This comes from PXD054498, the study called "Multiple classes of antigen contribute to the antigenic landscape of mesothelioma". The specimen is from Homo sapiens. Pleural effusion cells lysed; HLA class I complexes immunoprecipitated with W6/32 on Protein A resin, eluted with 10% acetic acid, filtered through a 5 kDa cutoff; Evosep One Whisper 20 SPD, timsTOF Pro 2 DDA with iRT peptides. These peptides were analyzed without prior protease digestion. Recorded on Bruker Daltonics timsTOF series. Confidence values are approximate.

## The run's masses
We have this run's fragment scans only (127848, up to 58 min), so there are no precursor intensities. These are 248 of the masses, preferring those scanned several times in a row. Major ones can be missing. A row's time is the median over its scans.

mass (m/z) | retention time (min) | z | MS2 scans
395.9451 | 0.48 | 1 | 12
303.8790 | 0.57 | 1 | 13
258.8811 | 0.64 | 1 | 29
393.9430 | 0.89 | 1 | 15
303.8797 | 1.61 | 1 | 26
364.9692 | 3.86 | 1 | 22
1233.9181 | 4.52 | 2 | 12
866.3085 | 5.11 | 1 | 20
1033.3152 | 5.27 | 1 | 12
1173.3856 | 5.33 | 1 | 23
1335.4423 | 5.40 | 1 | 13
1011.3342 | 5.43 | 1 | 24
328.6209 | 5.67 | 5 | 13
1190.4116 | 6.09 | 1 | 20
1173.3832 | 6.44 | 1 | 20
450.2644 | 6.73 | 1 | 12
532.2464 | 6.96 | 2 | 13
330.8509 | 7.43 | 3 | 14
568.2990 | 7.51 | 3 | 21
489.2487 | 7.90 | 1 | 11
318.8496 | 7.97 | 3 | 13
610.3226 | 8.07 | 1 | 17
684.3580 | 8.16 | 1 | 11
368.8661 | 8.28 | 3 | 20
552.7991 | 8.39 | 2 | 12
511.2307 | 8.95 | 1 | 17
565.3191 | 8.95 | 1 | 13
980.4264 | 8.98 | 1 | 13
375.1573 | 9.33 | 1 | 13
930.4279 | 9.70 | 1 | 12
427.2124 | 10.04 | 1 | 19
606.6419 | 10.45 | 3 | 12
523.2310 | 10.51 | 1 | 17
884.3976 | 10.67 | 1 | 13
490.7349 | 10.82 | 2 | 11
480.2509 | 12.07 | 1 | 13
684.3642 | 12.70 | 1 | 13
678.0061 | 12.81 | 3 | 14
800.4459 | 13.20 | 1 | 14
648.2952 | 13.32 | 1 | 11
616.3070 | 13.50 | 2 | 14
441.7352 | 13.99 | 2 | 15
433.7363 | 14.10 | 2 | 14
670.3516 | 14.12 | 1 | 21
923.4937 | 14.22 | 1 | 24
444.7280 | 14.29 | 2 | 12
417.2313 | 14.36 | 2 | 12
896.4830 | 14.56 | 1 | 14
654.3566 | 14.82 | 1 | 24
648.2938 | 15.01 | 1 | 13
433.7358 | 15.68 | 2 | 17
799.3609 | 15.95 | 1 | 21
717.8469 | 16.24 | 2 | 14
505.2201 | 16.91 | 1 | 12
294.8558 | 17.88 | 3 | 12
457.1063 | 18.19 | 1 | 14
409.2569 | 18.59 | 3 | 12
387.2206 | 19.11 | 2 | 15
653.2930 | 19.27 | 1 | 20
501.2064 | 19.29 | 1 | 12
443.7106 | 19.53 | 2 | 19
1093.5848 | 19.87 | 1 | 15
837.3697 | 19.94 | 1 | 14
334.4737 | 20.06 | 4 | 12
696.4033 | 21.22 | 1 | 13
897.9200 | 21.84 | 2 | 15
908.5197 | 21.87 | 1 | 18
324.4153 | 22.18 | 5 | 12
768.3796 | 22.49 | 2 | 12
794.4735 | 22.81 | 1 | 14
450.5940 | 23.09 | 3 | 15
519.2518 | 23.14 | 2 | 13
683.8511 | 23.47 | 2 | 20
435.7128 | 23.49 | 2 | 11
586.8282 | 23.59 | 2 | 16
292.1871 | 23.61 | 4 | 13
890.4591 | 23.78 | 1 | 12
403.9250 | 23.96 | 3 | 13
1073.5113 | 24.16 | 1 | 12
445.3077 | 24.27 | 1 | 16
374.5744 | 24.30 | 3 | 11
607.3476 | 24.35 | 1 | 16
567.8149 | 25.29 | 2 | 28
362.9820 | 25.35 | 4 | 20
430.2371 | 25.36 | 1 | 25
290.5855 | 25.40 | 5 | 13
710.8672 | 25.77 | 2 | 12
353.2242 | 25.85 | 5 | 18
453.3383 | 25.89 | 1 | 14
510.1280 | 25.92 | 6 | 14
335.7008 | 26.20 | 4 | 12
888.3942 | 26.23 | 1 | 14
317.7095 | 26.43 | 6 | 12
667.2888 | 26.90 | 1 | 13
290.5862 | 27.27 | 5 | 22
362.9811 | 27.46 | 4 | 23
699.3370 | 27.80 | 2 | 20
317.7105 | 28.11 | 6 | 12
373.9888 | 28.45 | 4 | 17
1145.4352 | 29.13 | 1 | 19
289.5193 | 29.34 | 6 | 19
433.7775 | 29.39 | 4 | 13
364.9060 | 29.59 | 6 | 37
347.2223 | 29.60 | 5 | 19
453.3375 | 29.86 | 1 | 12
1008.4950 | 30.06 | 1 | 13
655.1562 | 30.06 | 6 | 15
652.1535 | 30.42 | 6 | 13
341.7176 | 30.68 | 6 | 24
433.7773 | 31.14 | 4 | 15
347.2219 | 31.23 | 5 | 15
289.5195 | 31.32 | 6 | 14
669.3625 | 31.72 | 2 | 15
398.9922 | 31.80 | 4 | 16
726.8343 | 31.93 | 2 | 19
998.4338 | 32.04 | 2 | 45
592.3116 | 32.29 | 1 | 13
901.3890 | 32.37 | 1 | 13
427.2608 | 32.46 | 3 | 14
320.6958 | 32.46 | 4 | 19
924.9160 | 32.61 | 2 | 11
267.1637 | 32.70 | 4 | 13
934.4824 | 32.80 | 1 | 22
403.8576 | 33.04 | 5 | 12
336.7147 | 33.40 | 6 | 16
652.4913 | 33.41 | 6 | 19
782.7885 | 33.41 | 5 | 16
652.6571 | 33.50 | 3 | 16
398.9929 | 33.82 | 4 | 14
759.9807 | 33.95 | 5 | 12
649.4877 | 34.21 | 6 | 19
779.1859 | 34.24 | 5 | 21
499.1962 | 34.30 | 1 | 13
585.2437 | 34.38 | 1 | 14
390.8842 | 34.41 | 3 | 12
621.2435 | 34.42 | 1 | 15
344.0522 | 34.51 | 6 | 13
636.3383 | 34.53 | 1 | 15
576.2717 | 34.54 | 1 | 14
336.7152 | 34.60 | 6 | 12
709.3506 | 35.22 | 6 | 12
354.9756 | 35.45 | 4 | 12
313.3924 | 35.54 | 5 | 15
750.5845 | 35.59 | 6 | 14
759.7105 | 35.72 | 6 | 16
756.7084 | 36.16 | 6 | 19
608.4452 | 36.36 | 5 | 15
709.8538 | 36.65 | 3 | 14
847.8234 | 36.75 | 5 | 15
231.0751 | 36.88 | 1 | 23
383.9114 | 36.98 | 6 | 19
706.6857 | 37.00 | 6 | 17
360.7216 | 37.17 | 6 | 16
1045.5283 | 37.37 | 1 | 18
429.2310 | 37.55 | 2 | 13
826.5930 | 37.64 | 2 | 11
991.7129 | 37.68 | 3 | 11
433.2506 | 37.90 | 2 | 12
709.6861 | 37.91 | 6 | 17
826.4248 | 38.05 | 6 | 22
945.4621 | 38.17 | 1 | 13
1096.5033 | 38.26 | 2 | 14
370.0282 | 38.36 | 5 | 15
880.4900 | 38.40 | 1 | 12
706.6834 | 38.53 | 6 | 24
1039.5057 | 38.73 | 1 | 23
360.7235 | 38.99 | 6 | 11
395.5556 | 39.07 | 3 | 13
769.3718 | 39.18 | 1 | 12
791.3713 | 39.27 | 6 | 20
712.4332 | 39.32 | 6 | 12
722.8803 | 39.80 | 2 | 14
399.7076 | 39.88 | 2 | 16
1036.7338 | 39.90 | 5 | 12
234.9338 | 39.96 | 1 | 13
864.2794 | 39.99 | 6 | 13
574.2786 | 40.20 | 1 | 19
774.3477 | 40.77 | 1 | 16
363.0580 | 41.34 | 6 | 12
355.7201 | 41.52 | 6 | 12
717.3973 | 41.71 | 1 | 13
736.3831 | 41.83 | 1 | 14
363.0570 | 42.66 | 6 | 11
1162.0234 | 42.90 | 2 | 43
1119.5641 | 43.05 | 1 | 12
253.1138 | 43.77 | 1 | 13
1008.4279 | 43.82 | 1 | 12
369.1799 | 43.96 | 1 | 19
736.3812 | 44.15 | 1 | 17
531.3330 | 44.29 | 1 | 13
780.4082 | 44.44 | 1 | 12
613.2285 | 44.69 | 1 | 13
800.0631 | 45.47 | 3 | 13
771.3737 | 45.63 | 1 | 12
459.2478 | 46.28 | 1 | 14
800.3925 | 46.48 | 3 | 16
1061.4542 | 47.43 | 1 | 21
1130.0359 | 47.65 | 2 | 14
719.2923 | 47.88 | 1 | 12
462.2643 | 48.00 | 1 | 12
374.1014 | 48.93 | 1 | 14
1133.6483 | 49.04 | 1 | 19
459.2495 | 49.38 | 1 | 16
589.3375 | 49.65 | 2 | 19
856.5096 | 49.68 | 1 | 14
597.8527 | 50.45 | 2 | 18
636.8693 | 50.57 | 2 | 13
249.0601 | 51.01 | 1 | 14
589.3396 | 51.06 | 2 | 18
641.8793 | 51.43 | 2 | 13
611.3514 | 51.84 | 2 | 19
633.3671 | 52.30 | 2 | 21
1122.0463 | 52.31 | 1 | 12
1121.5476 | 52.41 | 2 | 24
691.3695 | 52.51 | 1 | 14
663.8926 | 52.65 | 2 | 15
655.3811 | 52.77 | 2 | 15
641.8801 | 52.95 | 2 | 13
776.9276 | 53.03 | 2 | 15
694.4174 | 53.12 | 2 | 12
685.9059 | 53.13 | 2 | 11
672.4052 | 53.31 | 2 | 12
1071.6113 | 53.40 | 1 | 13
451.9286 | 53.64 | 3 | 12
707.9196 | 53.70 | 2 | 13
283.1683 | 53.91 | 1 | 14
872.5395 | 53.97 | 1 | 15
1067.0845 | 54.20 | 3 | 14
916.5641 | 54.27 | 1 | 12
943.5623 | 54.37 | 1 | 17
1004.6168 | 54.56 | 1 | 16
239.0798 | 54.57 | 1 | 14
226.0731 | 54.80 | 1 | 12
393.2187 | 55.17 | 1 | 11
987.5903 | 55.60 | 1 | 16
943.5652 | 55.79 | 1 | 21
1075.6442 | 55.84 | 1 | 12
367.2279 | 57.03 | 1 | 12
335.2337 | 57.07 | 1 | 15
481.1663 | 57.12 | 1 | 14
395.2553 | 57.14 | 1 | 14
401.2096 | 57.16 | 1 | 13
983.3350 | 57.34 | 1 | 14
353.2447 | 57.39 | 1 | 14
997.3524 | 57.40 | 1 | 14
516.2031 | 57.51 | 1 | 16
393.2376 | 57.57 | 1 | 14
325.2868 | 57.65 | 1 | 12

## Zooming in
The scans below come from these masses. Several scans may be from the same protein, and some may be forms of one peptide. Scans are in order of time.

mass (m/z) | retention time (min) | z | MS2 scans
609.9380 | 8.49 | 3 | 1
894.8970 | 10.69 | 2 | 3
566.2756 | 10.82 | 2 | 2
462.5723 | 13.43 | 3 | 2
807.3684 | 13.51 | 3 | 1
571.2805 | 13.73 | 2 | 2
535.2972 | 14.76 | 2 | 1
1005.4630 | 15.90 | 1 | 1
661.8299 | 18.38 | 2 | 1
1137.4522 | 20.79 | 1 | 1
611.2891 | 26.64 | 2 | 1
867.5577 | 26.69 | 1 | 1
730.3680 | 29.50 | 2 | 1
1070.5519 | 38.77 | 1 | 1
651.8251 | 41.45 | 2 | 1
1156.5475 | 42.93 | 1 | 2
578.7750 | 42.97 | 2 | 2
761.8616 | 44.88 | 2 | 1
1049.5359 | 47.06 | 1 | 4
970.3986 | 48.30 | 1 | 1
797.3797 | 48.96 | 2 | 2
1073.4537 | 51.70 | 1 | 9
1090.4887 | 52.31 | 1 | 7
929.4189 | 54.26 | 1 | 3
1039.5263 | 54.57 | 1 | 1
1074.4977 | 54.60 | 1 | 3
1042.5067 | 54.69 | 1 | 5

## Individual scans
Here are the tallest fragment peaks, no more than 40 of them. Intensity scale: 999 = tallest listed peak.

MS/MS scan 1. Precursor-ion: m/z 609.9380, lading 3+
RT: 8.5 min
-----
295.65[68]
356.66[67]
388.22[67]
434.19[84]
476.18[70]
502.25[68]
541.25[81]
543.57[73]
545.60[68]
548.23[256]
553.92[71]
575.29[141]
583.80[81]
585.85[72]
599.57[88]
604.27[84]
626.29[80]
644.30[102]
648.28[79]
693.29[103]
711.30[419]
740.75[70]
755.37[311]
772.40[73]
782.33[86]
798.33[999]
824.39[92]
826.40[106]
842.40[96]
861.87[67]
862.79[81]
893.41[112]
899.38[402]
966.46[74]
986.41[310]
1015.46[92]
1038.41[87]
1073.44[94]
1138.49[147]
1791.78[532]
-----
Best hit: YSKQFTSSTSYNRGDS (99%)
Source protein: Fibrinogen alpha chain (FGA, P02671)
What each peak is:
m/z 434.19: y_4
m/z 548.23: y_5
m/z 711.30: y_6
m/z 798.33: y_7
m/z 899.38: y_8
m/z 986.41: y_9
m/z 1073.44: y_10
m/z 755.37: b_6
m/z 842.40: b_7
m/z 861.87: b_15++
m/z 693.29: y_6-H2O
m/z 824.39: b_7-H2O
m/z 604.27: precursor-NH3+++

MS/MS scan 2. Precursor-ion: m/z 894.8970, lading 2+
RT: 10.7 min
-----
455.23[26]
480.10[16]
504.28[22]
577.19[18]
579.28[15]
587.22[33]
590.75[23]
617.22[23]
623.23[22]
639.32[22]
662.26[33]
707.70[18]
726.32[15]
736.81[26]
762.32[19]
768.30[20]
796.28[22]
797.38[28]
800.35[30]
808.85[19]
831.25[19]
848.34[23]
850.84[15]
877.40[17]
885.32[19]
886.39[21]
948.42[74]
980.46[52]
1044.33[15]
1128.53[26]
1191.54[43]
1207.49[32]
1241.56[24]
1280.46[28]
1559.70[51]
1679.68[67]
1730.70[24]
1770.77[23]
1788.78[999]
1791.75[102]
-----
Best hit: SPRNPSSAGSWNSGSSGPG (90%)
Source protein: Fibrinogen alpha chain (FGA, P02671)
What each peak is:
m/z 662.26: y_8
m/z 848.34: y_9
m/z 455.23: b_4
m/z 639.32: b_6
m/z 726.32: b_7
m/z 797.38: b_8
m/z 1241.56: b_12
m/z 736.81: b_15++
m/z 1559.70: b_16
m/z 808.85: b_17++
m/z 800.35: b_17-NH3++
m/z 886.39: precursor-NH3++
m/z 1788.78: precursor

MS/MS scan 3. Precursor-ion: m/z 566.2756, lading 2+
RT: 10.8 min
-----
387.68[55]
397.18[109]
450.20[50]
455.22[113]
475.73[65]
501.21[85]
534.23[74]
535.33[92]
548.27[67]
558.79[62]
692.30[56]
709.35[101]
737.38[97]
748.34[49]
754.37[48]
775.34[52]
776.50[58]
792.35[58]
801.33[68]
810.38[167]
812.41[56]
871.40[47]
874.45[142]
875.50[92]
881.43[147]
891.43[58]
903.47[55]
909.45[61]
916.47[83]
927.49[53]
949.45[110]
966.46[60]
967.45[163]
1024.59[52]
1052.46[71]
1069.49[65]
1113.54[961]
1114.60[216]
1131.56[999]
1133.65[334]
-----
Best hit: QEHRTGTVGF (99%)
Source protein: Ras-related protein Rab-34 (RAB34, Q9BZG1)
What each peak is:
m/z 737.38: y_7
m/z 874.45: y_8
m/z 709.35: b_6
m/z 810.38: b_7
m/z 909.45: b_8
m/z 455.22: b_8++
m/z 966.46: b_9
m/z 534.23: b_4-NH3
m/z 692.30: b_6-NH3
m/z 792.35: b_7-H2O
m/z 397.18: b_7-NH3++
m/z 891.43: b_8-H2O
m/z 949.45: b_9-NH3
m/z 1131.56: precursor

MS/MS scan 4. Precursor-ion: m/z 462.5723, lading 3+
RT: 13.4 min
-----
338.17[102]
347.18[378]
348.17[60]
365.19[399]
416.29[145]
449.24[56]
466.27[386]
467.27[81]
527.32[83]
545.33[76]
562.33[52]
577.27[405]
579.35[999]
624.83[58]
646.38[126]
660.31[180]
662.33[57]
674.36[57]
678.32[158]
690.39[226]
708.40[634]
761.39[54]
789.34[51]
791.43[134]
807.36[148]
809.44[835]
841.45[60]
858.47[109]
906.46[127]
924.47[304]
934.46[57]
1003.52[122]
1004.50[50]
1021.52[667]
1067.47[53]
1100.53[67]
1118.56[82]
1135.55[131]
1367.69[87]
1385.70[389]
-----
Best hit: HLNPDTELKRY (99%)
Source protein: Ribosome quality control complex subunit TCF25 (TCF25, Q9BQ70)
What each peak is:
m/z 338.17: y_2
m/z 466.27: y_3
m/z 579.35: y_4
m/z 708.40: y_5
m/z 809.44: y_6
m/z 924.47: y_7
m/z 1021.52: y_8
m/z 1135.55: y_9
m/z 624.83: y_10++
m/z 365.19: b_3
m/z 577.27: b_5
m/z 678.32: b_6
m/z 807.36: b_7
m/z 449.24: y_3-NH3
m/z 562.33: y_4-NH3
m/z 690.39: y_5-H2O
m/z 791.43: y_6-H2O
m/z 906.46: y_7-H2O
m/z 1003.52: y_8-H2O
m/z 1004.50: y_8-NH3
m/z 1118.56: y_9-NH3
m/z 347.18: b_3-H2O
m/z 660.31: b_6-H2O
m/z 789.34: b_7-H2O
m/z 1385.70: precursor
m/z 527.32: int. ELKR
m/z 467.27: y_3 isotope

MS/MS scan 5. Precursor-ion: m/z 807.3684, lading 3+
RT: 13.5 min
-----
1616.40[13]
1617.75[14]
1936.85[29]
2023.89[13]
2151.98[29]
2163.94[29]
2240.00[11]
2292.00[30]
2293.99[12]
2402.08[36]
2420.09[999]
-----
Best hit: KQFTSSTSYNRGDSTFESKSY (90%)
Source protein: Fibrinogen alpha chain (FGA, P02671)
What each peak is:
m/z 2163.94: y_19
m/z 2292.00: y_20
m/z 1936.85: b_17
m/z 2023.89: b_18
m/z 2151.98: b_19
m/z 2420.09: precursor

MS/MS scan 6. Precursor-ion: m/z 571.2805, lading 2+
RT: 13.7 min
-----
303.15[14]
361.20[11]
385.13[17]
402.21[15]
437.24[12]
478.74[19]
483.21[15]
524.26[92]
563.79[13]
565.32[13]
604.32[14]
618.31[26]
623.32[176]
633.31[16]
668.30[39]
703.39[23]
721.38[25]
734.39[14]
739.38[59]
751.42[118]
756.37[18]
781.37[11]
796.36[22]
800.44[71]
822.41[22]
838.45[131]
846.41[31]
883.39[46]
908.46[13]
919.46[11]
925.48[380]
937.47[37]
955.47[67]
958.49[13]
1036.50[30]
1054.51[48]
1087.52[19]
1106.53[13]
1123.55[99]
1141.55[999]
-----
Best hit: SESSKVYRW (99%)
Source protein: Kelch-like protein 36 (KLHL36, Q8N4N3)
What each peak is:
m/z 361.20: y_2
m/z 524.26: y_3
m/z 623.32: y_4
m/z 751.42: y_5
m/z 838.45: y_6
m/z 925.48: y_7
m/z 1054.51: y_8
m/z 618.31: b_6
m/z 781.37: b_7
m/z 937.47: b_8
m/z 734.39: y_5-NH3
m/z 908.46: y_7-NH3
m/z 1036.50: y_8-H2O
m/z 919.46: b_8-H2O
m/z 1141.55: precursor

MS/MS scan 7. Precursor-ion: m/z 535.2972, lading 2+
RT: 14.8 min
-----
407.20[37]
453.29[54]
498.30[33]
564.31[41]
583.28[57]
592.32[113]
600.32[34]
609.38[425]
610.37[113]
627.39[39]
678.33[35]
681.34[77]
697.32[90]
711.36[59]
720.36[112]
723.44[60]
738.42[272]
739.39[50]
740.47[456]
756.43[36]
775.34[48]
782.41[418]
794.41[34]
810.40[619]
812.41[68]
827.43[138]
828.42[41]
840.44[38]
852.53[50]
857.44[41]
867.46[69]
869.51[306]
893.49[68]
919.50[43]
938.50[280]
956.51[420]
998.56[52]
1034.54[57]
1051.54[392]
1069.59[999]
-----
Best hit: AEEPRGGLKI (98%)
Source protein: AF4/FMR2 family member 4 (AFF4, Q9UHB7)
What each peak is:
m/z 740.47: y_7
m/z 869.51: y_8
m/z 998.56: y_9
m/z 583.28: b_5
m/z 697.32: b_7
m/z 810.40: b_8
m/z 938.50: b_9
m/z 723.44: y_7-NH3
m/z 782.41: a_8
m/z 1069.59: precursor
m/z 609.38: int. PRGGLK

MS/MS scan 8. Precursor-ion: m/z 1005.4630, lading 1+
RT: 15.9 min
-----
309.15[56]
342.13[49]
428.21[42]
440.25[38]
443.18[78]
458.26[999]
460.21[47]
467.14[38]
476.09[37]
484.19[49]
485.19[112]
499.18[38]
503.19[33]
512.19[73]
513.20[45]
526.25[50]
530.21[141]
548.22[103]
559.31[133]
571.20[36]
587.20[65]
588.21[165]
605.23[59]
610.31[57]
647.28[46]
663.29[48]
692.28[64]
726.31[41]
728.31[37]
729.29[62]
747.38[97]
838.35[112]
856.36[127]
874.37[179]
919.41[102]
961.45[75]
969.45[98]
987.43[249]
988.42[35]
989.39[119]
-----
Best hit: EETSTPTQL (99%)
Source protein: EH domain-containing protein 4 (EHD4, Q9H223)
What each peak is:
m/z 458.26: y_4
m/z 559.31: y_5
m/z 747.38: y_7
m/z 548.22: b_5
m/z 874.37: b_8
m/z 440.25: y_4-H2O
m/z 530.21: b_5-H2O
m/z 728.31: b_7-H2O
m/z 856.36: b_8-H2O
m/z 428.21: int. TPTQ

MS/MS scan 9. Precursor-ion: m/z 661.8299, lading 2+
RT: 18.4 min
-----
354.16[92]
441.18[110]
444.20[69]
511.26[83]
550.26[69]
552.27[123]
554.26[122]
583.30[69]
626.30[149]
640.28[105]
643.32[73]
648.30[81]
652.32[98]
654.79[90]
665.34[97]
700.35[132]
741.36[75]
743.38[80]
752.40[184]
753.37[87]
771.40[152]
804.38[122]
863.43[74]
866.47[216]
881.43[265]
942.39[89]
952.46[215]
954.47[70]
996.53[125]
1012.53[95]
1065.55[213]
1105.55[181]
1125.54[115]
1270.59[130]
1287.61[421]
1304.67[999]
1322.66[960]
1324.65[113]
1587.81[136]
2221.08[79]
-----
Best hit: QELASELNKQY (99%)
Source protein: Chromodomain-helicase-DNA-binding protein 2 (CHD2, O14647)
What each peak is:
m/z 552.27: y_4
m/z 881.43: y_7
m/z 952.46: y_8
m/z 1065.55: y_9
m/z 863.43: y_7-H2O
m/z 354.16: b_3-NH3
m/z 640.28: b_6-H2O
m/z 753.37: b_7-H2O
m/z 1322.66: precursor
m/z 444.20: int. SELN

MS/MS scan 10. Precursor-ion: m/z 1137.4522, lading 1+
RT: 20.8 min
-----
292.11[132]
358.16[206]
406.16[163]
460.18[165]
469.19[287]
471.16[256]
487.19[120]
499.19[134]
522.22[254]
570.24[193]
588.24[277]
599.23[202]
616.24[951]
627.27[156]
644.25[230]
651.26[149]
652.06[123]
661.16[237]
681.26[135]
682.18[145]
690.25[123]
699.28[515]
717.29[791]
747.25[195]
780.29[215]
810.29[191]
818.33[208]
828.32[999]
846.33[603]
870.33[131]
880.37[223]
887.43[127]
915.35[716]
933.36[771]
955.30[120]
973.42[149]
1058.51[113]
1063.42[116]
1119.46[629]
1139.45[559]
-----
Best hit: EEVEETESW (99%)
Source protein: Lysine-specific demethylase 4C (KDM4C, Q9H3R0)
What each peak is:
m/z 522.22: y_4
m/z 651.26: y_5
m/z 780.29: y_6
m/z 358.16: b_3
m/z 487.19: b_4
m/z 616.24: b_5
m/z 717.29: b_6
m/z 846.33: b_7
m/z 933.36: b_8
m/z 469.19: b_4-H2O
m/z 699.28: b_6-H2O
m/z 828.32: b_7-H2O
m/z 915.35: b_8-H2O
m/z 818.33: a_7
m/z 1119.46: precursor-H2O

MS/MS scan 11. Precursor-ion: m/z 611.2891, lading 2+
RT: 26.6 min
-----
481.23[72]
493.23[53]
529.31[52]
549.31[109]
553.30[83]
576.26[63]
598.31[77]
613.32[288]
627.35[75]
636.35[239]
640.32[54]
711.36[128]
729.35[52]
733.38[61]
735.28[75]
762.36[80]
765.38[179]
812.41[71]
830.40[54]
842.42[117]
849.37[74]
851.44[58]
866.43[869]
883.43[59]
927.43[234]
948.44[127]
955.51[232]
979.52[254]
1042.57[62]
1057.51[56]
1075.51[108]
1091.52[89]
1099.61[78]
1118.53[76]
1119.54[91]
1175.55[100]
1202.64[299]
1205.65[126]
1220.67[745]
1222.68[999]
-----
Best hit: FFDTASTGKTF (90%)
Source protein: Fibrinogen alpha chain (FGA, P02671)
What each peak is:
m/z 553.30: y_5
m/z 640.32: y_6
m/z 711.36: y_7
m/z 812.41: y_8
m/z 927.43: y_9

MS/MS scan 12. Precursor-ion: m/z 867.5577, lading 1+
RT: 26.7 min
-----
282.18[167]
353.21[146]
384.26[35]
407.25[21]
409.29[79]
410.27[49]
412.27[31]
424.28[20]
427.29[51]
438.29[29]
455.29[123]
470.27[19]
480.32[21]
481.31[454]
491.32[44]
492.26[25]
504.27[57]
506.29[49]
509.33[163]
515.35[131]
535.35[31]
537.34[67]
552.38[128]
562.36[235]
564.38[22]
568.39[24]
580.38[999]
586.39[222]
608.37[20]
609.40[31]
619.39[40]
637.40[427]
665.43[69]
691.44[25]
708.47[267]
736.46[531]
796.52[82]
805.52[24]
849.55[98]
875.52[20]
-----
Best hit: APIAKVGVL (99%)
Source protein: LIM domain and actin-binding protein 1 (LIMA1, Q9UHB6)
What each peak is:
m/z 515.35: y_5
m/z 586.39: y_6
m/z 796.52: y_8
m/z 282.18: b_3
m/z 353.21: b_4
m/z 481.31: b_5
m/z 580.38: b_6
m/z 637.40: b_7
m/z 736.46: b_8
m/z 562.36: b_6-H2O
m/z 619.39: b_7-H2O
m/z 552.38: a_6
m/z 609.40: a_7
m/z 708.47: a_8
m/z 849.55: precursor-H2O
m/z 384.26: int. KVGV
m/z 410.27: int. PIAK
m/z 509.33: int. PIAKV

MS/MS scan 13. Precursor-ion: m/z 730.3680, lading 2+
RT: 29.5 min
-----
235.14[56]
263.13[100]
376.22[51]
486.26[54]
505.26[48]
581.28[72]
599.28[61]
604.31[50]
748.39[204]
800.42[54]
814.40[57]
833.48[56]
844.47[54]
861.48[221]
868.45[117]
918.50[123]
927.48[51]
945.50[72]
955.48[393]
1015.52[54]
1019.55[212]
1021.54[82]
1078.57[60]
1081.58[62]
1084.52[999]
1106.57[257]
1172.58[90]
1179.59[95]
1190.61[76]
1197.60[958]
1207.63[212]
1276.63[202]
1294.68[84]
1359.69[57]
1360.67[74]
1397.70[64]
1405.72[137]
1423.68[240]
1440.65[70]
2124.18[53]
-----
Best hit: VYIESRIGTSTSF (99%)
Source protein: Kinesin-like protein KIF20A (KIF20A, O95235)
What each peak is:
m/z 868.45: y_8
m/z 955.48: y_9
m/z 1084.52: y_10
m/z 1197.60: y_11
m/z 1360.67: y_12
m/z 263.13: b_2
m/z 376.22: b_3
m/z 505.26: b_4
m/z 748.39: b_6
m/z 861.48: b_7
m/z 918.50: b_8
m/z 1019.55: b_9
m/z 1106.57: b_10
m/z 1207.63: b_11
m/z 604.31: b_11++
m/z 1179.59: y_11-H2O
m/z 1190.61: b_11-NH3
m/z 1276.63: b_12-H2O
m/z 235.14: a_2
m/z 833.48: a_7
m/z 1078.57: a_10
m/z 486.26: int. IESR

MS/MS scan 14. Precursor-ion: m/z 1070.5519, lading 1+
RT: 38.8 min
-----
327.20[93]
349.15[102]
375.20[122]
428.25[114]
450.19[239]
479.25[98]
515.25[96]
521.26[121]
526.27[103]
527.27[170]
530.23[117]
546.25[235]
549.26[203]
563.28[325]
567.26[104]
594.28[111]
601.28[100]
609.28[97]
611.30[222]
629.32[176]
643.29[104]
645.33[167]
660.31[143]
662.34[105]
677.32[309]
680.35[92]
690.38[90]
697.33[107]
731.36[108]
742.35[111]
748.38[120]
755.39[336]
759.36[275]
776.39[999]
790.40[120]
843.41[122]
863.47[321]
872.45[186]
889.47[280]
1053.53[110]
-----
Best hit: VQVTSNFLY (99%)
Source protein: AF4/FMR2 family member 4 (AFF4, Q9UHB7)
What each peak is:
m/z 643.29: y_5
m/z 843.41: y_7
m/z 327.20: b_3
m/z 428.25: b_4
m/z 629.32: b_6
m/z 776.39: b_7
m/z 889.47: b_8
m/z 611.30: b_6-H2O
m/z 759.36: b_7-NH3
m/z 872.45: b_8-NH3
m/z 748.38: a_7
m/z 1053.53: precursor-NH3
m/z 349.15: int. SNF
m/z 375.20: int. NFL
m/z 450.19: int. TSNF

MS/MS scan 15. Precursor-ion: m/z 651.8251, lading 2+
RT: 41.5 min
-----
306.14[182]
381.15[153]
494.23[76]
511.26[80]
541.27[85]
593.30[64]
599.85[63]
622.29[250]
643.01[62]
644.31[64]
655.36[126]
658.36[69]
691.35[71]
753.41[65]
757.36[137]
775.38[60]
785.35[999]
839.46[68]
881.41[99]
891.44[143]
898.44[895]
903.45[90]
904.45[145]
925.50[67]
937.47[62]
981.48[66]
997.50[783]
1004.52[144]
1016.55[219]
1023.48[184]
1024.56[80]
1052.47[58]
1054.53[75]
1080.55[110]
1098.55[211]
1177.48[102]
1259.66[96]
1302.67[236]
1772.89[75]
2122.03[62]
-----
Best hit: NEHLQYIVTW (99%)
Source protein: Surfeit locus protein 1 (SURF1, Q15526)
What each peak is:
m/z 306.14: y_2
m/z 381.15: b_3
m/z 494.23: b_4
m/z 622.29: b_5
m/z 785.35: b_6
m/z 898.44: b_7
m/z 997.50: b_8
m/z 1098.55: b_9
m/z 881.41: b_7-NH3
m/z 1080.55: b_9-H2O
m/z 757.36: a_6

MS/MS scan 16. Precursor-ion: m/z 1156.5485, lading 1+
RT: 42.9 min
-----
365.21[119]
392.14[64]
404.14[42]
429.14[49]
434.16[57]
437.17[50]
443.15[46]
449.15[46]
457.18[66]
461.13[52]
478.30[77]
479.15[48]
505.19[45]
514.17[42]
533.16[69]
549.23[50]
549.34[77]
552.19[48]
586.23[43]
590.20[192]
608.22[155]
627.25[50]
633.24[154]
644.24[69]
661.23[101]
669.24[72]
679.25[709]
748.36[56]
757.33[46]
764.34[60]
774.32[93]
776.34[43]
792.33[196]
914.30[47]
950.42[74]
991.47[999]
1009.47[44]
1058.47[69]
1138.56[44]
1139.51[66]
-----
Best hit: DEFSEAIKAF (99%)
Source protein: EH domain-containing protein 4 (EHD4, Q9H223)
What each peak is:
m/z 365.21: y_3
m/z 478.30: y_4
m/z 549.34: y_5
m/z 392.14: b_3
m/z 608.22: b_5
m/z 679.25: b_6
m/z 792.33: b_7
m/z 991.47: b_9
m/z 748.36: y_7-NH3
m/z 590.20: b_5-H2O
m/z 661.23: b_6-H2O
m/z 774.32: b_7-H2O
m/z 764.34: a_7
m/z 1138.56: precursor-H2O
m/z 1139.51: precursor-NH3

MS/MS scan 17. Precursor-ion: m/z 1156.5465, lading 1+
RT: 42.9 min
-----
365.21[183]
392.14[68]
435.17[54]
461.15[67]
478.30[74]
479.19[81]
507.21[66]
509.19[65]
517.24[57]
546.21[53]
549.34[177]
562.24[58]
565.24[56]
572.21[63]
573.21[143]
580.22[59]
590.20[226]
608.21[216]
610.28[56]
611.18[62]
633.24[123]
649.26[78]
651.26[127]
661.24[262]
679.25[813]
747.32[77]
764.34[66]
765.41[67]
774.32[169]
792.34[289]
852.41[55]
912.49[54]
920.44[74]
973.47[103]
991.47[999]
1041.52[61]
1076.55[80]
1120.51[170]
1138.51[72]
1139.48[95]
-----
The same precursor as scan 16 and at about the same time. Shared peaks include scan 16's b_3, b_5, b_6, b_7, b_9, y_3, y_4 and y_5.
Best hit: DEFSEAIKAF (99%)
Source protein: EH domain-containing protein 4 (EHD4, Q9H223)
What each peak is:
m/z 365.21: y_3
m/z 478.30: y_4
m/z 549.34: y_5
m/z 765.41: y_7
m/z 912.49: y_8
m/z 1041.52: y_9
m/z 392.14: b_3
m/z 608.21: b_5
m/z 679.25: b_6
m/z 792.34: b_7
m/z 920.44: b_8
m/z 991.47: b_9
m/z 590.20: b_5-H2O
m/z 661.24: b_6-H2O
m/z 774.32: b_7-H2O
m/z 973.47: b_9-H2O
m/z 580.22: a_5
m/z 651.26: a_6
m/z 764.34: a_7

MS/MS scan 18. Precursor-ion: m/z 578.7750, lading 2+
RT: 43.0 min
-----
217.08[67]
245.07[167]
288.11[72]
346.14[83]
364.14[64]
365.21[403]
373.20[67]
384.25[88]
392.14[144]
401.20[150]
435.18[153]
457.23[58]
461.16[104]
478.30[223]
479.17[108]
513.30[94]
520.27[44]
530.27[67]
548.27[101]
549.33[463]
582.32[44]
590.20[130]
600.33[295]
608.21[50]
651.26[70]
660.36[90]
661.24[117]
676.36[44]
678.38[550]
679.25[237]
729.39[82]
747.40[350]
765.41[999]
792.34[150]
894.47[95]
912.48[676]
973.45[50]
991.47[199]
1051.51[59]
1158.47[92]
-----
The same neutral mass as scan 17, in a different charge state and at about the same time. Shared peaks include that scan's b_6, b_7, b_9, y_3, y_4, y_5, y_7 and y_8.
Best hit: DEFSEAIKAF (99%)
Source protein: EH domain-containing protein 4 (EHD4, Q9H223)
What each peak is:
m/z 365.21: y_3
m/z 478.30: y_4
m/z 549.33: y_5
m/z 678.38: y_6
m/z 765.41: y_7
m/z 912.48: y_8
m/z 245.07: b_2
m/z 392.14: b_3
m/z 479.17: b_4
m/z 608.21: b_5
m/z 679.25: b_6
m/z 792.34: b_7
m/z 991.47: b_9
m/z 660.36: y_6-H2O
m/z 747.40: y_7-H2O
m/z 894.47: y_8-H2O
m/z 461.16: b_4-H2O
m/z 590.20: b_5-H2O
m/z 661.24: b_6-H2O
m/z 973.45: b_9-H2O
m/z 217.08: a_2
m/z 364.14: a_3
m/z 651.26: a_6
m/z 288.11: int. SEA
m/z 384.25: int. AIKA
m/z 401.20: int. SEAI
m/z 435.18: int. FSEA

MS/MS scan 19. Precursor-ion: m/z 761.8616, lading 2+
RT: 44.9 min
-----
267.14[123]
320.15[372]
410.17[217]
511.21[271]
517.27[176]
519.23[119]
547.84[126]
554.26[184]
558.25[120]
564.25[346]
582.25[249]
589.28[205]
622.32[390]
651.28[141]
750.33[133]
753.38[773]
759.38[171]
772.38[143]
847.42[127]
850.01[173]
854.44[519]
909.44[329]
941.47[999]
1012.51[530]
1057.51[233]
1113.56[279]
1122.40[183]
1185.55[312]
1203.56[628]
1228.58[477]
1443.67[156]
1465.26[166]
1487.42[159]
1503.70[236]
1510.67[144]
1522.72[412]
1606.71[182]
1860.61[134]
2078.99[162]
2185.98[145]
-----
Relative to scan 11, the neutral mass is about 301.14 Da heavier. Shifted by that mass: that scan's y_5 to 854.44 (y_8 here), y_6 to 941.47 (y_9 here), y_7 to 1012.51 (y_10 here), y_8 to 1113.56 (y_11 here), y_9 to 1228.58 (y_12 here).
Best hit: FFDTASTGKTFPGF (99%)
Source protein: Fibrinogen alpha chain (FGA, P02671)
What each peak is:
m/z 320.15: y_3
m/z 753.38: y_7
m/z 854.44: y_8
m/z 941.47: y_9
m/z 1012.51: y_10
m/z 1113.56: y_11
m/z 1228.58: y_12
m/z 410.17: b_3
m/z 511.21: b_4
m/z 582.25: b_5
m/z 1203.56: b_11
m/z 564.25: b_5-H2O
m/z 651.28: b_6-H2O
m/z 1185.55: b_11-H2O
m/z 267.14: a_2
m/z 554.26: a_5
m/z 1522.72: precursor

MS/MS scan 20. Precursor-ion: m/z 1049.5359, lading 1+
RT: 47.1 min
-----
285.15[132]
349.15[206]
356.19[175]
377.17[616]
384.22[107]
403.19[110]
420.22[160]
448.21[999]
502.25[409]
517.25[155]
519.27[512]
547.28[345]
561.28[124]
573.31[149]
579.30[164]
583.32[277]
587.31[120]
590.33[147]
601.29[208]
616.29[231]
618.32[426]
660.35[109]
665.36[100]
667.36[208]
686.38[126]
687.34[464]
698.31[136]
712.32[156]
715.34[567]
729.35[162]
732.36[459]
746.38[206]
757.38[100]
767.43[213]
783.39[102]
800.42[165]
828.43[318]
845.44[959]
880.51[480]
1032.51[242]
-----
Best hit: VYNAVANLW (90%)
Source protein: Cyclic GMP-AMP phosphodiesterase SMPDL3A (SMPDL3A, Q92484)
What each peak is:
m/z 448.21: b_4
m/z 547.28: b_5
m/z 618.32: b_6
m/z 732.36: b_7
m/z 845.44: b_8
m/z 601.29: b_6-NH3
m/z 715.34: b_7-NH3
m/z 420.22: a_4
m/z 590.33: a_6
m/z 1032.51: precursor-NH3
m/z 285.15: int. NAV
m/z 349.15: int. YNA
m/z 356.19: int. NAVA

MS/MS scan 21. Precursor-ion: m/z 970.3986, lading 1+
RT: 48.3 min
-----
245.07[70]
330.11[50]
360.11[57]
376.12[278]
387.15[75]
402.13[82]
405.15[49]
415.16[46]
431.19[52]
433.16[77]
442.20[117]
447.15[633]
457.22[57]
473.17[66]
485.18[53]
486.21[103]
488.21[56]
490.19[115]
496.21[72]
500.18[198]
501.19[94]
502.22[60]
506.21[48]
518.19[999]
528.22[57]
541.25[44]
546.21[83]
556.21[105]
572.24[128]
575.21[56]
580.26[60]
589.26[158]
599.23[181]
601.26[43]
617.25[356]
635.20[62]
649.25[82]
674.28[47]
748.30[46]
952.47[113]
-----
Best hit: DEMAAVMGF (99%)
Source protein: Zinc finger matrin-type protein 2 (ZMAT2, Q96NC0)
What each peak is:
m/z 245.07: b_2
m/z 376.12: b_3
m/z 447.15: b_4
m/z 518.19: b_5
m/z 617.25: b_6
m/z 748.30: b_7
m/z 500.18: b_5-H2O
m/z 599.23: b_6-H2O
m/z 490.19: a_5
m/z 589.26: a_6
m/z 501.19: b_5-H2O isotope

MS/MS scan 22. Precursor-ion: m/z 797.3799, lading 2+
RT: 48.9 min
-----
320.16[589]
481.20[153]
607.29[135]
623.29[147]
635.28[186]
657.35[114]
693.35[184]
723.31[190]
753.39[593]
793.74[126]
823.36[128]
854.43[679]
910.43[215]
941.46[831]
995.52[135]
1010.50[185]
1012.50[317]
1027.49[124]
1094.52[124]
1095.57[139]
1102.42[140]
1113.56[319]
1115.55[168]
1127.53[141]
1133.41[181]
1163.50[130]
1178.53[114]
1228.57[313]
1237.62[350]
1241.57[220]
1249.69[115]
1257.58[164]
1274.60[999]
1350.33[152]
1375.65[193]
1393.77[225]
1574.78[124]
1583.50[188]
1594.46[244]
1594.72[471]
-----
Compared with scan 19, the neutral mass is about 71.04 Da heavier. The peaks in common include scan 19's y_3, y_7, y_8, y_9, y_10, y_11 and y_12. Moved by the same mass: that scan's b_3 to 481.20 (b_4 here), b_11 to 1274.60 (b_12 here).
Best hit: AFFDTASTGKTFPGF (99%)
Source protein: Fibrinogen alpha chain (FGA, P02671)
What each peak is:
m/z 320.16: y_3
m/z 753.39: y_7
m/z 854.43: y_8
m/z 941.46: y_9
m/z 1012.50: y_10
m/z 1113.56: y_11
m/z 1228.57: y_12
m/z 1375.65: y_13
m/z 481.20: b_4
m/z 1127.53: b_11
m/z 1274.60: b_12
m/z 635.28: b_6-H2O
m/z 823.36: b_8-H2O
m/z 1257.58: b_12-NH3

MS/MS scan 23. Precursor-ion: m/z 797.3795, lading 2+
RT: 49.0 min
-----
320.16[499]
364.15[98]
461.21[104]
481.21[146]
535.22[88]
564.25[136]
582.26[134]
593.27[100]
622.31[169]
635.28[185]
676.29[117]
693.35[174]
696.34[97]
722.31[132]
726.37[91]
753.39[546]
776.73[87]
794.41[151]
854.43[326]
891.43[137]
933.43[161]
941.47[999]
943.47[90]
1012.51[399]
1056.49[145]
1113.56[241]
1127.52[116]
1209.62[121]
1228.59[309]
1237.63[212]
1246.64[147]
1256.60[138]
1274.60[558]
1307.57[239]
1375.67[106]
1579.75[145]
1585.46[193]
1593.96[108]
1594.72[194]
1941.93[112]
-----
Same precursor as scan 22 and at about the same time. Shared peaks include scan 22's y_3, y_7, y_8, y_9, y_10, y_11, y_12 and y_13.
Best hit: AFFDTASTGKTFPGF (99%)
Source protein: Fibrinogen alpha chain (FGA, P02671)
What each peak is:
m/z 320.16: y_3
m/z 753.39: y_7
m/z 854.43: y_8
m/z 941.47: y_9
m/z 1012.51: y_10
m/z 1113.56: y_11
m/z 1228.59: y_12
m/z 1375.67: y_13
m/z 481.21: b_4
m/z 582.26: b_5
m/z 1127.52: b_11
m/z 1274.60: b_12
m/z 564.25: b_5-H2O
m/z 635.28: b_6-H2O
m/z 722.31: b_7-H2O
m/z 1256.60: b_12-H2O
m/z 364.15: int. FDT

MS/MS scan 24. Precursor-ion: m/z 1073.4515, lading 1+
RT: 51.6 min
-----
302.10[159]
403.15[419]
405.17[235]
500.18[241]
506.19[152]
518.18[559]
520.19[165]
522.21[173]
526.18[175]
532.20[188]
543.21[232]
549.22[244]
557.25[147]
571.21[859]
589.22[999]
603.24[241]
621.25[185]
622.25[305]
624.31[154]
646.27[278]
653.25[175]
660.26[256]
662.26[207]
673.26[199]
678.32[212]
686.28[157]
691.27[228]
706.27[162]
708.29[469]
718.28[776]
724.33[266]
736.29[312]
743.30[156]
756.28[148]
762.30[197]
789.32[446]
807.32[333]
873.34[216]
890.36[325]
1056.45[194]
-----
Best hit: TWDDAFATF (99%)
Source protein: Leucine-rich repeat-containing protein 45 (LRRC45, Q96CN5)
What each peak is:
m/z 403.15: b_3
m/z 518.18: b_4
m/z 589.22: b_5
m/z 736.29: b_6
m/z 807.32: b_7
m/z 500.18: b_4-H2O
m/z 571.21: b_5-H2O
m/z 718.28: b_6-H2O
m/z 789.32: b_7-H2O
m/z 890.36: b_8-H2O
m/z 708.29: a_6
m/z 1056.45: precursor-NH3
m/z 302.10: int. DDA
m/z 405.17: int. DAFA

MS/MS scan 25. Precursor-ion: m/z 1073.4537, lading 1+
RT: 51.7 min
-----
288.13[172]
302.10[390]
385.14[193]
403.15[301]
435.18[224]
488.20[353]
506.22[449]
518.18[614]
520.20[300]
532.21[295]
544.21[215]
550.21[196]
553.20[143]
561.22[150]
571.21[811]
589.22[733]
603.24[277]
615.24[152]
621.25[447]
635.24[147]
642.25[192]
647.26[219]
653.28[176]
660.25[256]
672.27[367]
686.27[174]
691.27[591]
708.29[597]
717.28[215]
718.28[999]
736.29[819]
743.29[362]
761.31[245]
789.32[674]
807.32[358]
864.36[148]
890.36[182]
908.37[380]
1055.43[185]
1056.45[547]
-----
Same precursor as scan 24 and at about the same time. Recurring here: scan 24's b_3, b_4, b_5, b_6 and b_7.
Best hit: TWDDAFATF (99%)
Source protein: Leucine-rich repeat-containing protein 45 (LRRC45, Q96CN5)
What each peak is:
m/z 288.13: b_2
m/z 403.15: b_3
m/z 518.18: b_4
m/z 589.22: b_5
m/z 736.29: b_6
m/z 807.32: b_7
m/z 908.37: b_8
m/z 653.28: y_6-H2O
m/z 571.21: b_5-H2O
m/z 718.28: b_6-H2O
m/z 789.32: b_7-H2O
m/z 890.36: b_8-H2O
m/z 561.22: a_5
m/z 708.29: a_6
m/z 1055.43: precursor-H2O
m/z 1056.45: precursor-NH3

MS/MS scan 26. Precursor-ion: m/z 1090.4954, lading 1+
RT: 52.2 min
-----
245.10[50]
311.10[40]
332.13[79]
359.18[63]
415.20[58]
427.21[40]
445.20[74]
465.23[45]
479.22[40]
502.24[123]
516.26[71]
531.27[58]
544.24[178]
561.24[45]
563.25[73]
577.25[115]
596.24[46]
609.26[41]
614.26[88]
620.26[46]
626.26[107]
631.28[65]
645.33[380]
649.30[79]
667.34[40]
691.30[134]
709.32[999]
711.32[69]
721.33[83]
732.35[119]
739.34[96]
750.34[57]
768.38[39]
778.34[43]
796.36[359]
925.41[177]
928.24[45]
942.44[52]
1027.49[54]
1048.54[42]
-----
Best hit: FFSPM[+15.9949]LGEF (90%)
Source protein: Fibrinogen alpha chain (FGA, P02671)
What each peak is:
m/z 465.23: y_4
m/z 709.32: y_6
m/z 479.22: b_4
m/z 626.26: b_5
m/z 739.34: b_6
m/z 796.36: b_7
m/z 925.41: b_8
m/z 645.33: y_6-CH4SO
m/z 691.30: y_6-H2O
m/z 732.35: y_7-CH4SO
m/z 721.33: b_6-H2O
m/z 245.10: int. PM[+15.9949]
m/z 332.13: int. SPM[+15.9949]
m/z 415.20: int. PM[+15.9949]LG
m/z 445.20: int. SPM[+15.9949]L
m/z 544.24: int. PM[+15.9949]LGE

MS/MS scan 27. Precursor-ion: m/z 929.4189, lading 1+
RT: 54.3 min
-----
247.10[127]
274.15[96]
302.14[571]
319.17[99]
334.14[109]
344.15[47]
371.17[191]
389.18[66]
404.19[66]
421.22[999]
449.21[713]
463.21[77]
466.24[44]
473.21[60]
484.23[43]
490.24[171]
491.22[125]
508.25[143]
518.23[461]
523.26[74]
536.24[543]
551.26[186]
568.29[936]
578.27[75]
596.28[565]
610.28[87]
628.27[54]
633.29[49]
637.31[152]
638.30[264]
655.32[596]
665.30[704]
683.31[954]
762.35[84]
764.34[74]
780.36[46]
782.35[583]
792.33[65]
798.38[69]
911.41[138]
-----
Best hit: FPGFFSPM (99%)
Source protein: Fibrinogen alpha chain (FGA, P02671)
What each peak is:
m/z 247.10: y_2
m/z 334.14: y_3
m/z 628.27: y_5
m/z 782.35: y_7
m/z 302.14: b_3
m/z 449.21: b_4
m/z 596.28: b_5
m/z 683.31: b_6
m/z 780.36: b_7
m/z 764.34: y_7-H2O
m/z 578.27: b_5-H2O
m/z 665.30: b_6-H2O
m/z 762.35: b_7-H2O
m/z 274.15: a_3
m/z 421.22: a_4
m/z 568.29: a_5
m/z 655.32: a_6
m/z 911.41: precursor-H2O
m/z 536.24: int. PGFFS
m/z 633.29: int. PGFFSP

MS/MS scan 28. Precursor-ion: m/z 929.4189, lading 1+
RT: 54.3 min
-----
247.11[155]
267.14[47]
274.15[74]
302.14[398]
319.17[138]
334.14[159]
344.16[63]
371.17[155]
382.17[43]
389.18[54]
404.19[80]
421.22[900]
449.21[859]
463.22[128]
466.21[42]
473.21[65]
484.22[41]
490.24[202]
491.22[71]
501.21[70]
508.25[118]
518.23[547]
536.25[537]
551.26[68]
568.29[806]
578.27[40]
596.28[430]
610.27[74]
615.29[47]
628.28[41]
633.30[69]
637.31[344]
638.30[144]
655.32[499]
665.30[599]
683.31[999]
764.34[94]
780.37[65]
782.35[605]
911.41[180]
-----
The same precursor as scan 27 and at about the same time. Shared peaks include that scan's b_4, b_5, b_6, b_7, y_2, y_3, y_5 and y_7.
Best hit: FPGFFSPM (99%)
Source protein: Fibrinogen alpha chain (FGA, P02671)
What each peak is:
m/z 247.11: y_2
m/z 334.14: y_3
m/z 628.28: y_5
m/z 782.35: y_7
m/z 302.14: b_3
m/z 449.21: b_4
m/z 596.28: b_5
m/z 683.31: b_6
m/z 780.37: b_7
m/z 610.27: y_5-H2O
m/z 764.34: y_7-H2O
m/z 578.27: b_5-H2O
m/z 665.30: b_6-H2O
m/z 274.15: a_3
m/z 421.22: a_4
m/z 568.29: a_5
m/z 655.32: a_6
m/z 911.41: precursor-H2O
m/z 382.17: int. FFS
m/z 536.25: int. PGFFS
m/z 633.30: int. PGFFSP

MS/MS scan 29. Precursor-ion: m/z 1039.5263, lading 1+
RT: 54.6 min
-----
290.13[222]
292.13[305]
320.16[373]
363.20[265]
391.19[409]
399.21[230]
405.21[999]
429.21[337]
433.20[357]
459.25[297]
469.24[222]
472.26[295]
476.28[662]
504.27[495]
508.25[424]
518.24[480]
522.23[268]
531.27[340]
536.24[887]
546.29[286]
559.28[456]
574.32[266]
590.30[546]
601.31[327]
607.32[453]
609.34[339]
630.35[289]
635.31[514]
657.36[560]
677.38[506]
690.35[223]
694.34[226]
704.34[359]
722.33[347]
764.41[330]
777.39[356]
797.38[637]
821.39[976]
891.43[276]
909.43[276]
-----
Best hit: VYGALMWSL (99%)
Source protein: EH domain-containing protein 4 (EHD4, Q9H223) (or a close relative)
What each peak is:
m/z 405.21: y_3
m/z 536.24: y_4
m/z 777.39: y_7
m/z 320.16: b_3
m/z 391.19: b_4
m/z 504.27: b_5
m/z 635.31: b_6
m/z 821.39: b_7
m/z 518.24: y_4-H2O
m/z 363.20: a_4
m/z 476.28: a_5
m/z 607.32: a_6
m/z 292.13: int. YGA

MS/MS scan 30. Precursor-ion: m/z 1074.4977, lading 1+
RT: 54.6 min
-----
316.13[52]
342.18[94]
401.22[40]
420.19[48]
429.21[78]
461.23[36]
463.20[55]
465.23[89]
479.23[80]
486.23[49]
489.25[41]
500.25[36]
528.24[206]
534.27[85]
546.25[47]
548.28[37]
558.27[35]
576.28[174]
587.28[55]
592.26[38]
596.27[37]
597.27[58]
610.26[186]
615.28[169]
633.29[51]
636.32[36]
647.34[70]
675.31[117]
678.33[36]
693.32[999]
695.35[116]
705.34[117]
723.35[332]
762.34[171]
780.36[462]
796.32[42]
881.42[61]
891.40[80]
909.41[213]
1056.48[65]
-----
Against scan 26, this peptide measures about 16.00 Da lighter. The peaks in common include scan 26's b_4 and y_4. Moved by the same mass: scan 26's b_5 to 610.26, b_6 to 723.35, b_8 to 909.41, y_6 to 693.32.
Best hit: FFSPMLGEF (99%)
Source protein: Fibrinogen alpha chain (FGA, P02671)
What each peak is:
m/z 465.23: y_4
m/z 596.27: y_5
m/z 693.32: y_6
m/z 479.23: b_4
m/z 610.26: b_5
m/z 723.35: b_6
m/z 909.41: b_8
m/z 675.31: y_6-H2O
m/z 592.26: b_5-H2O
m/z 705.34: b_6-H2O
m/z 891.40: b_8-H2O
m/z 695.35: a_6
m/z 881.42: a_8
m/z 1056.48: precursor-H2O
m/z 316.13: int. SPM
m/z 342.18: int. PML
m/z 429.21: int. SPML
m/z 463.20: int. FSPM
m/z 528.24: int. PMLGE

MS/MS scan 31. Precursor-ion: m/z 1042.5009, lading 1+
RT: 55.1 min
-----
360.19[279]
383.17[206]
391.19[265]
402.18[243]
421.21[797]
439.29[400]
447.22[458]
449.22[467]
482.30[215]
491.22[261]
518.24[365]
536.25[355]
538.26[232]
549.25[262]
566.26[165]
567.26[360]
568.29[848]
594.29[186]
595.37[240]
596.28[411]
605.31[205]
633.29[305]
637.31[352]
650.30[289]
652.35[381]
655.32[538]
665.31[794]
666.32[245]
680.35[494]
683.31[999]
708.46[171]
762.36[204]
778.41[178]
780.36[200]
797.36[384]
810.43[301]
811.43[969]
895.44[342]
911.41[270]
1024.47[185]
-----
Relative to scan 27, the neutral mass is about 113.08 Da heavier. Shared peaks include that scan's b_4, b_5, b_6 and b_7. Moved by the same mass: scan 27's y_2 to 360.19 (y_3 here), y_3 to 447.22 (y_4 here), y_7 to 895.44 (y_8 here).
Best hit: FPGFFSPML (99%)
Source protein: Fibrinogen alpha chain (FGA, P02671)
What each peak is:
m/z 360.19: y_3
m/z 447.22: y_4
m/z 594.29: y_5
m/z 895.44: y_8
m/z 449.22: b_4
m/z 596.28: b_5
m/z 683.31: b_6
m/z 780.36: b_7
m/z 911.41: b_8
m/z 665.31: b_6-H2O
m/z 762.36: b_7-H2O
m/z 421.21: a_4
m/z 568.29: a_5
m/z 655.32: a_6
m/z 1024.47: precursor-H2O
m/z 536.25: int. PGFFS
m/z 633.29: int. PGFFSP
m/z 666.32: b_6-H2O isotope

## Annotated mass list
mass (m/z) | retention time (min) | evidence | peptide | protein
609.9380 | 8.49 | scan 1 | YSKQFTSSTSYNRGDS | FGA
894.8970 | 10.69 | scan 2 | SPRNPSSAGSWNSGSSGPG | FGA
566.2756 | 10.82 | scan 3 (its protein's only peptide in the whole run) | QEHRTGTVGF | RAB34 (rests on one peptide)
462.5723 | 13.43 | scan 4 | HLNPDTELKRY | TCF25
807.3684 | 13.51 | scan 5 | KQFTSSTSYNRGDSTFESKSY | FGA
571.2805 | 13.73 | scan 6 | SESSKVYRW | KLHL36
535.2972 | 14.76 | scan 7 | AEEPRGGLKI | AFF4
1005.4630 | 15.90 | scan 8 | EETSTPTQL | EHD4
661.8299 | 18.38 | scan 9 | QELASELNKQY | CHD2
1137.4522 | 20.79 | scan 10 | EEVEETESW | KDM4C
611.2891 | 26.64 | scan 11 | FFDTASTGKTF | FGA
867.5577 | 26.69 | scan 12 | APIAKVGVL | LIMA1
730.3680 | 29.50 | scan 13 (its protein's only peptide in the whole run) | VYIESRIGTSTSF | KIF20A (rests on one peptide)
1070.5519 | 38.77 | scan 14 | VQVTSNFLY | AFF4
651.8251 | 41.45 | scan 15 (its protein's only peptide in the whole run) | NEHLQYIVTW | SURF1 (rests on one peptide)
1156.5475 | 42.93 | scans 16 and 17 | DEFSEAIKAF | EHD4
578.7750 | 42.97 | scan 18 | DEFSEAIKAF | EHD4
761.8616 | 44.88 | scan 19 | FFDTASTGKTFPGF | FGA
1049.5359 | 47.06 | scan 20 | VYNAVANLW | SMPDL3A
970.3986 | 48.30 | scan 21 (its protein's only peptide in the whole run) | DEMAAVMGF | ZMAT2 (rests on one peptide)
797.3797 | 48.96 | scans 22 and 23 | AFFDTASTGKTFPGF | FGA
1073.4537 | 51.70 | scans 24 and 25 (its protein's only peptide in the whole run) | TWDDAFATF | LRRC45 (rests on one peptide)
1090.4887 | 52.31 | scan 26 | FFSPM[+15.9949]LGEF | FGA
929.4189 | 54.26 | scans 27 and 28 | FPGFFSPM | FGA
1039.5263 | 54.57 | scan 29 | VYGALMWSL | EHD4 (or a close relative)
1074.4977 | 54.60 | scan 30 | FFSPMLGEF | FGA
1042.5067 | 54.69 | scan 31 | FPGFFSPML | FGA

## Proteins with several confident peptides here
- Scans 1, 2, 5, 11, 19, 22, 23, 26, 27, 28, 30 and 31: 9 peptides of Fibrinogen alpha chain (FGA, P02671). These scans cover residues 285-303, 518-540 and 579-601 of its 866 residues.
- Scans 7 and 14: 2 peptides of AF4/FMR2 family member 4 (AFF4, Q9UHB7). These scans cover residues 575-584 and 1097-1105 of its 1163 residues.
- Scans 8, 16, 17, 18 and 29: 3 peptides of EH domain-containing protein 4 (EHD4, Q9H223). These scans cover residues 201-210, 235-243 and 403-411 of its 541 residues. 1 of the peptides could also come from a close relative.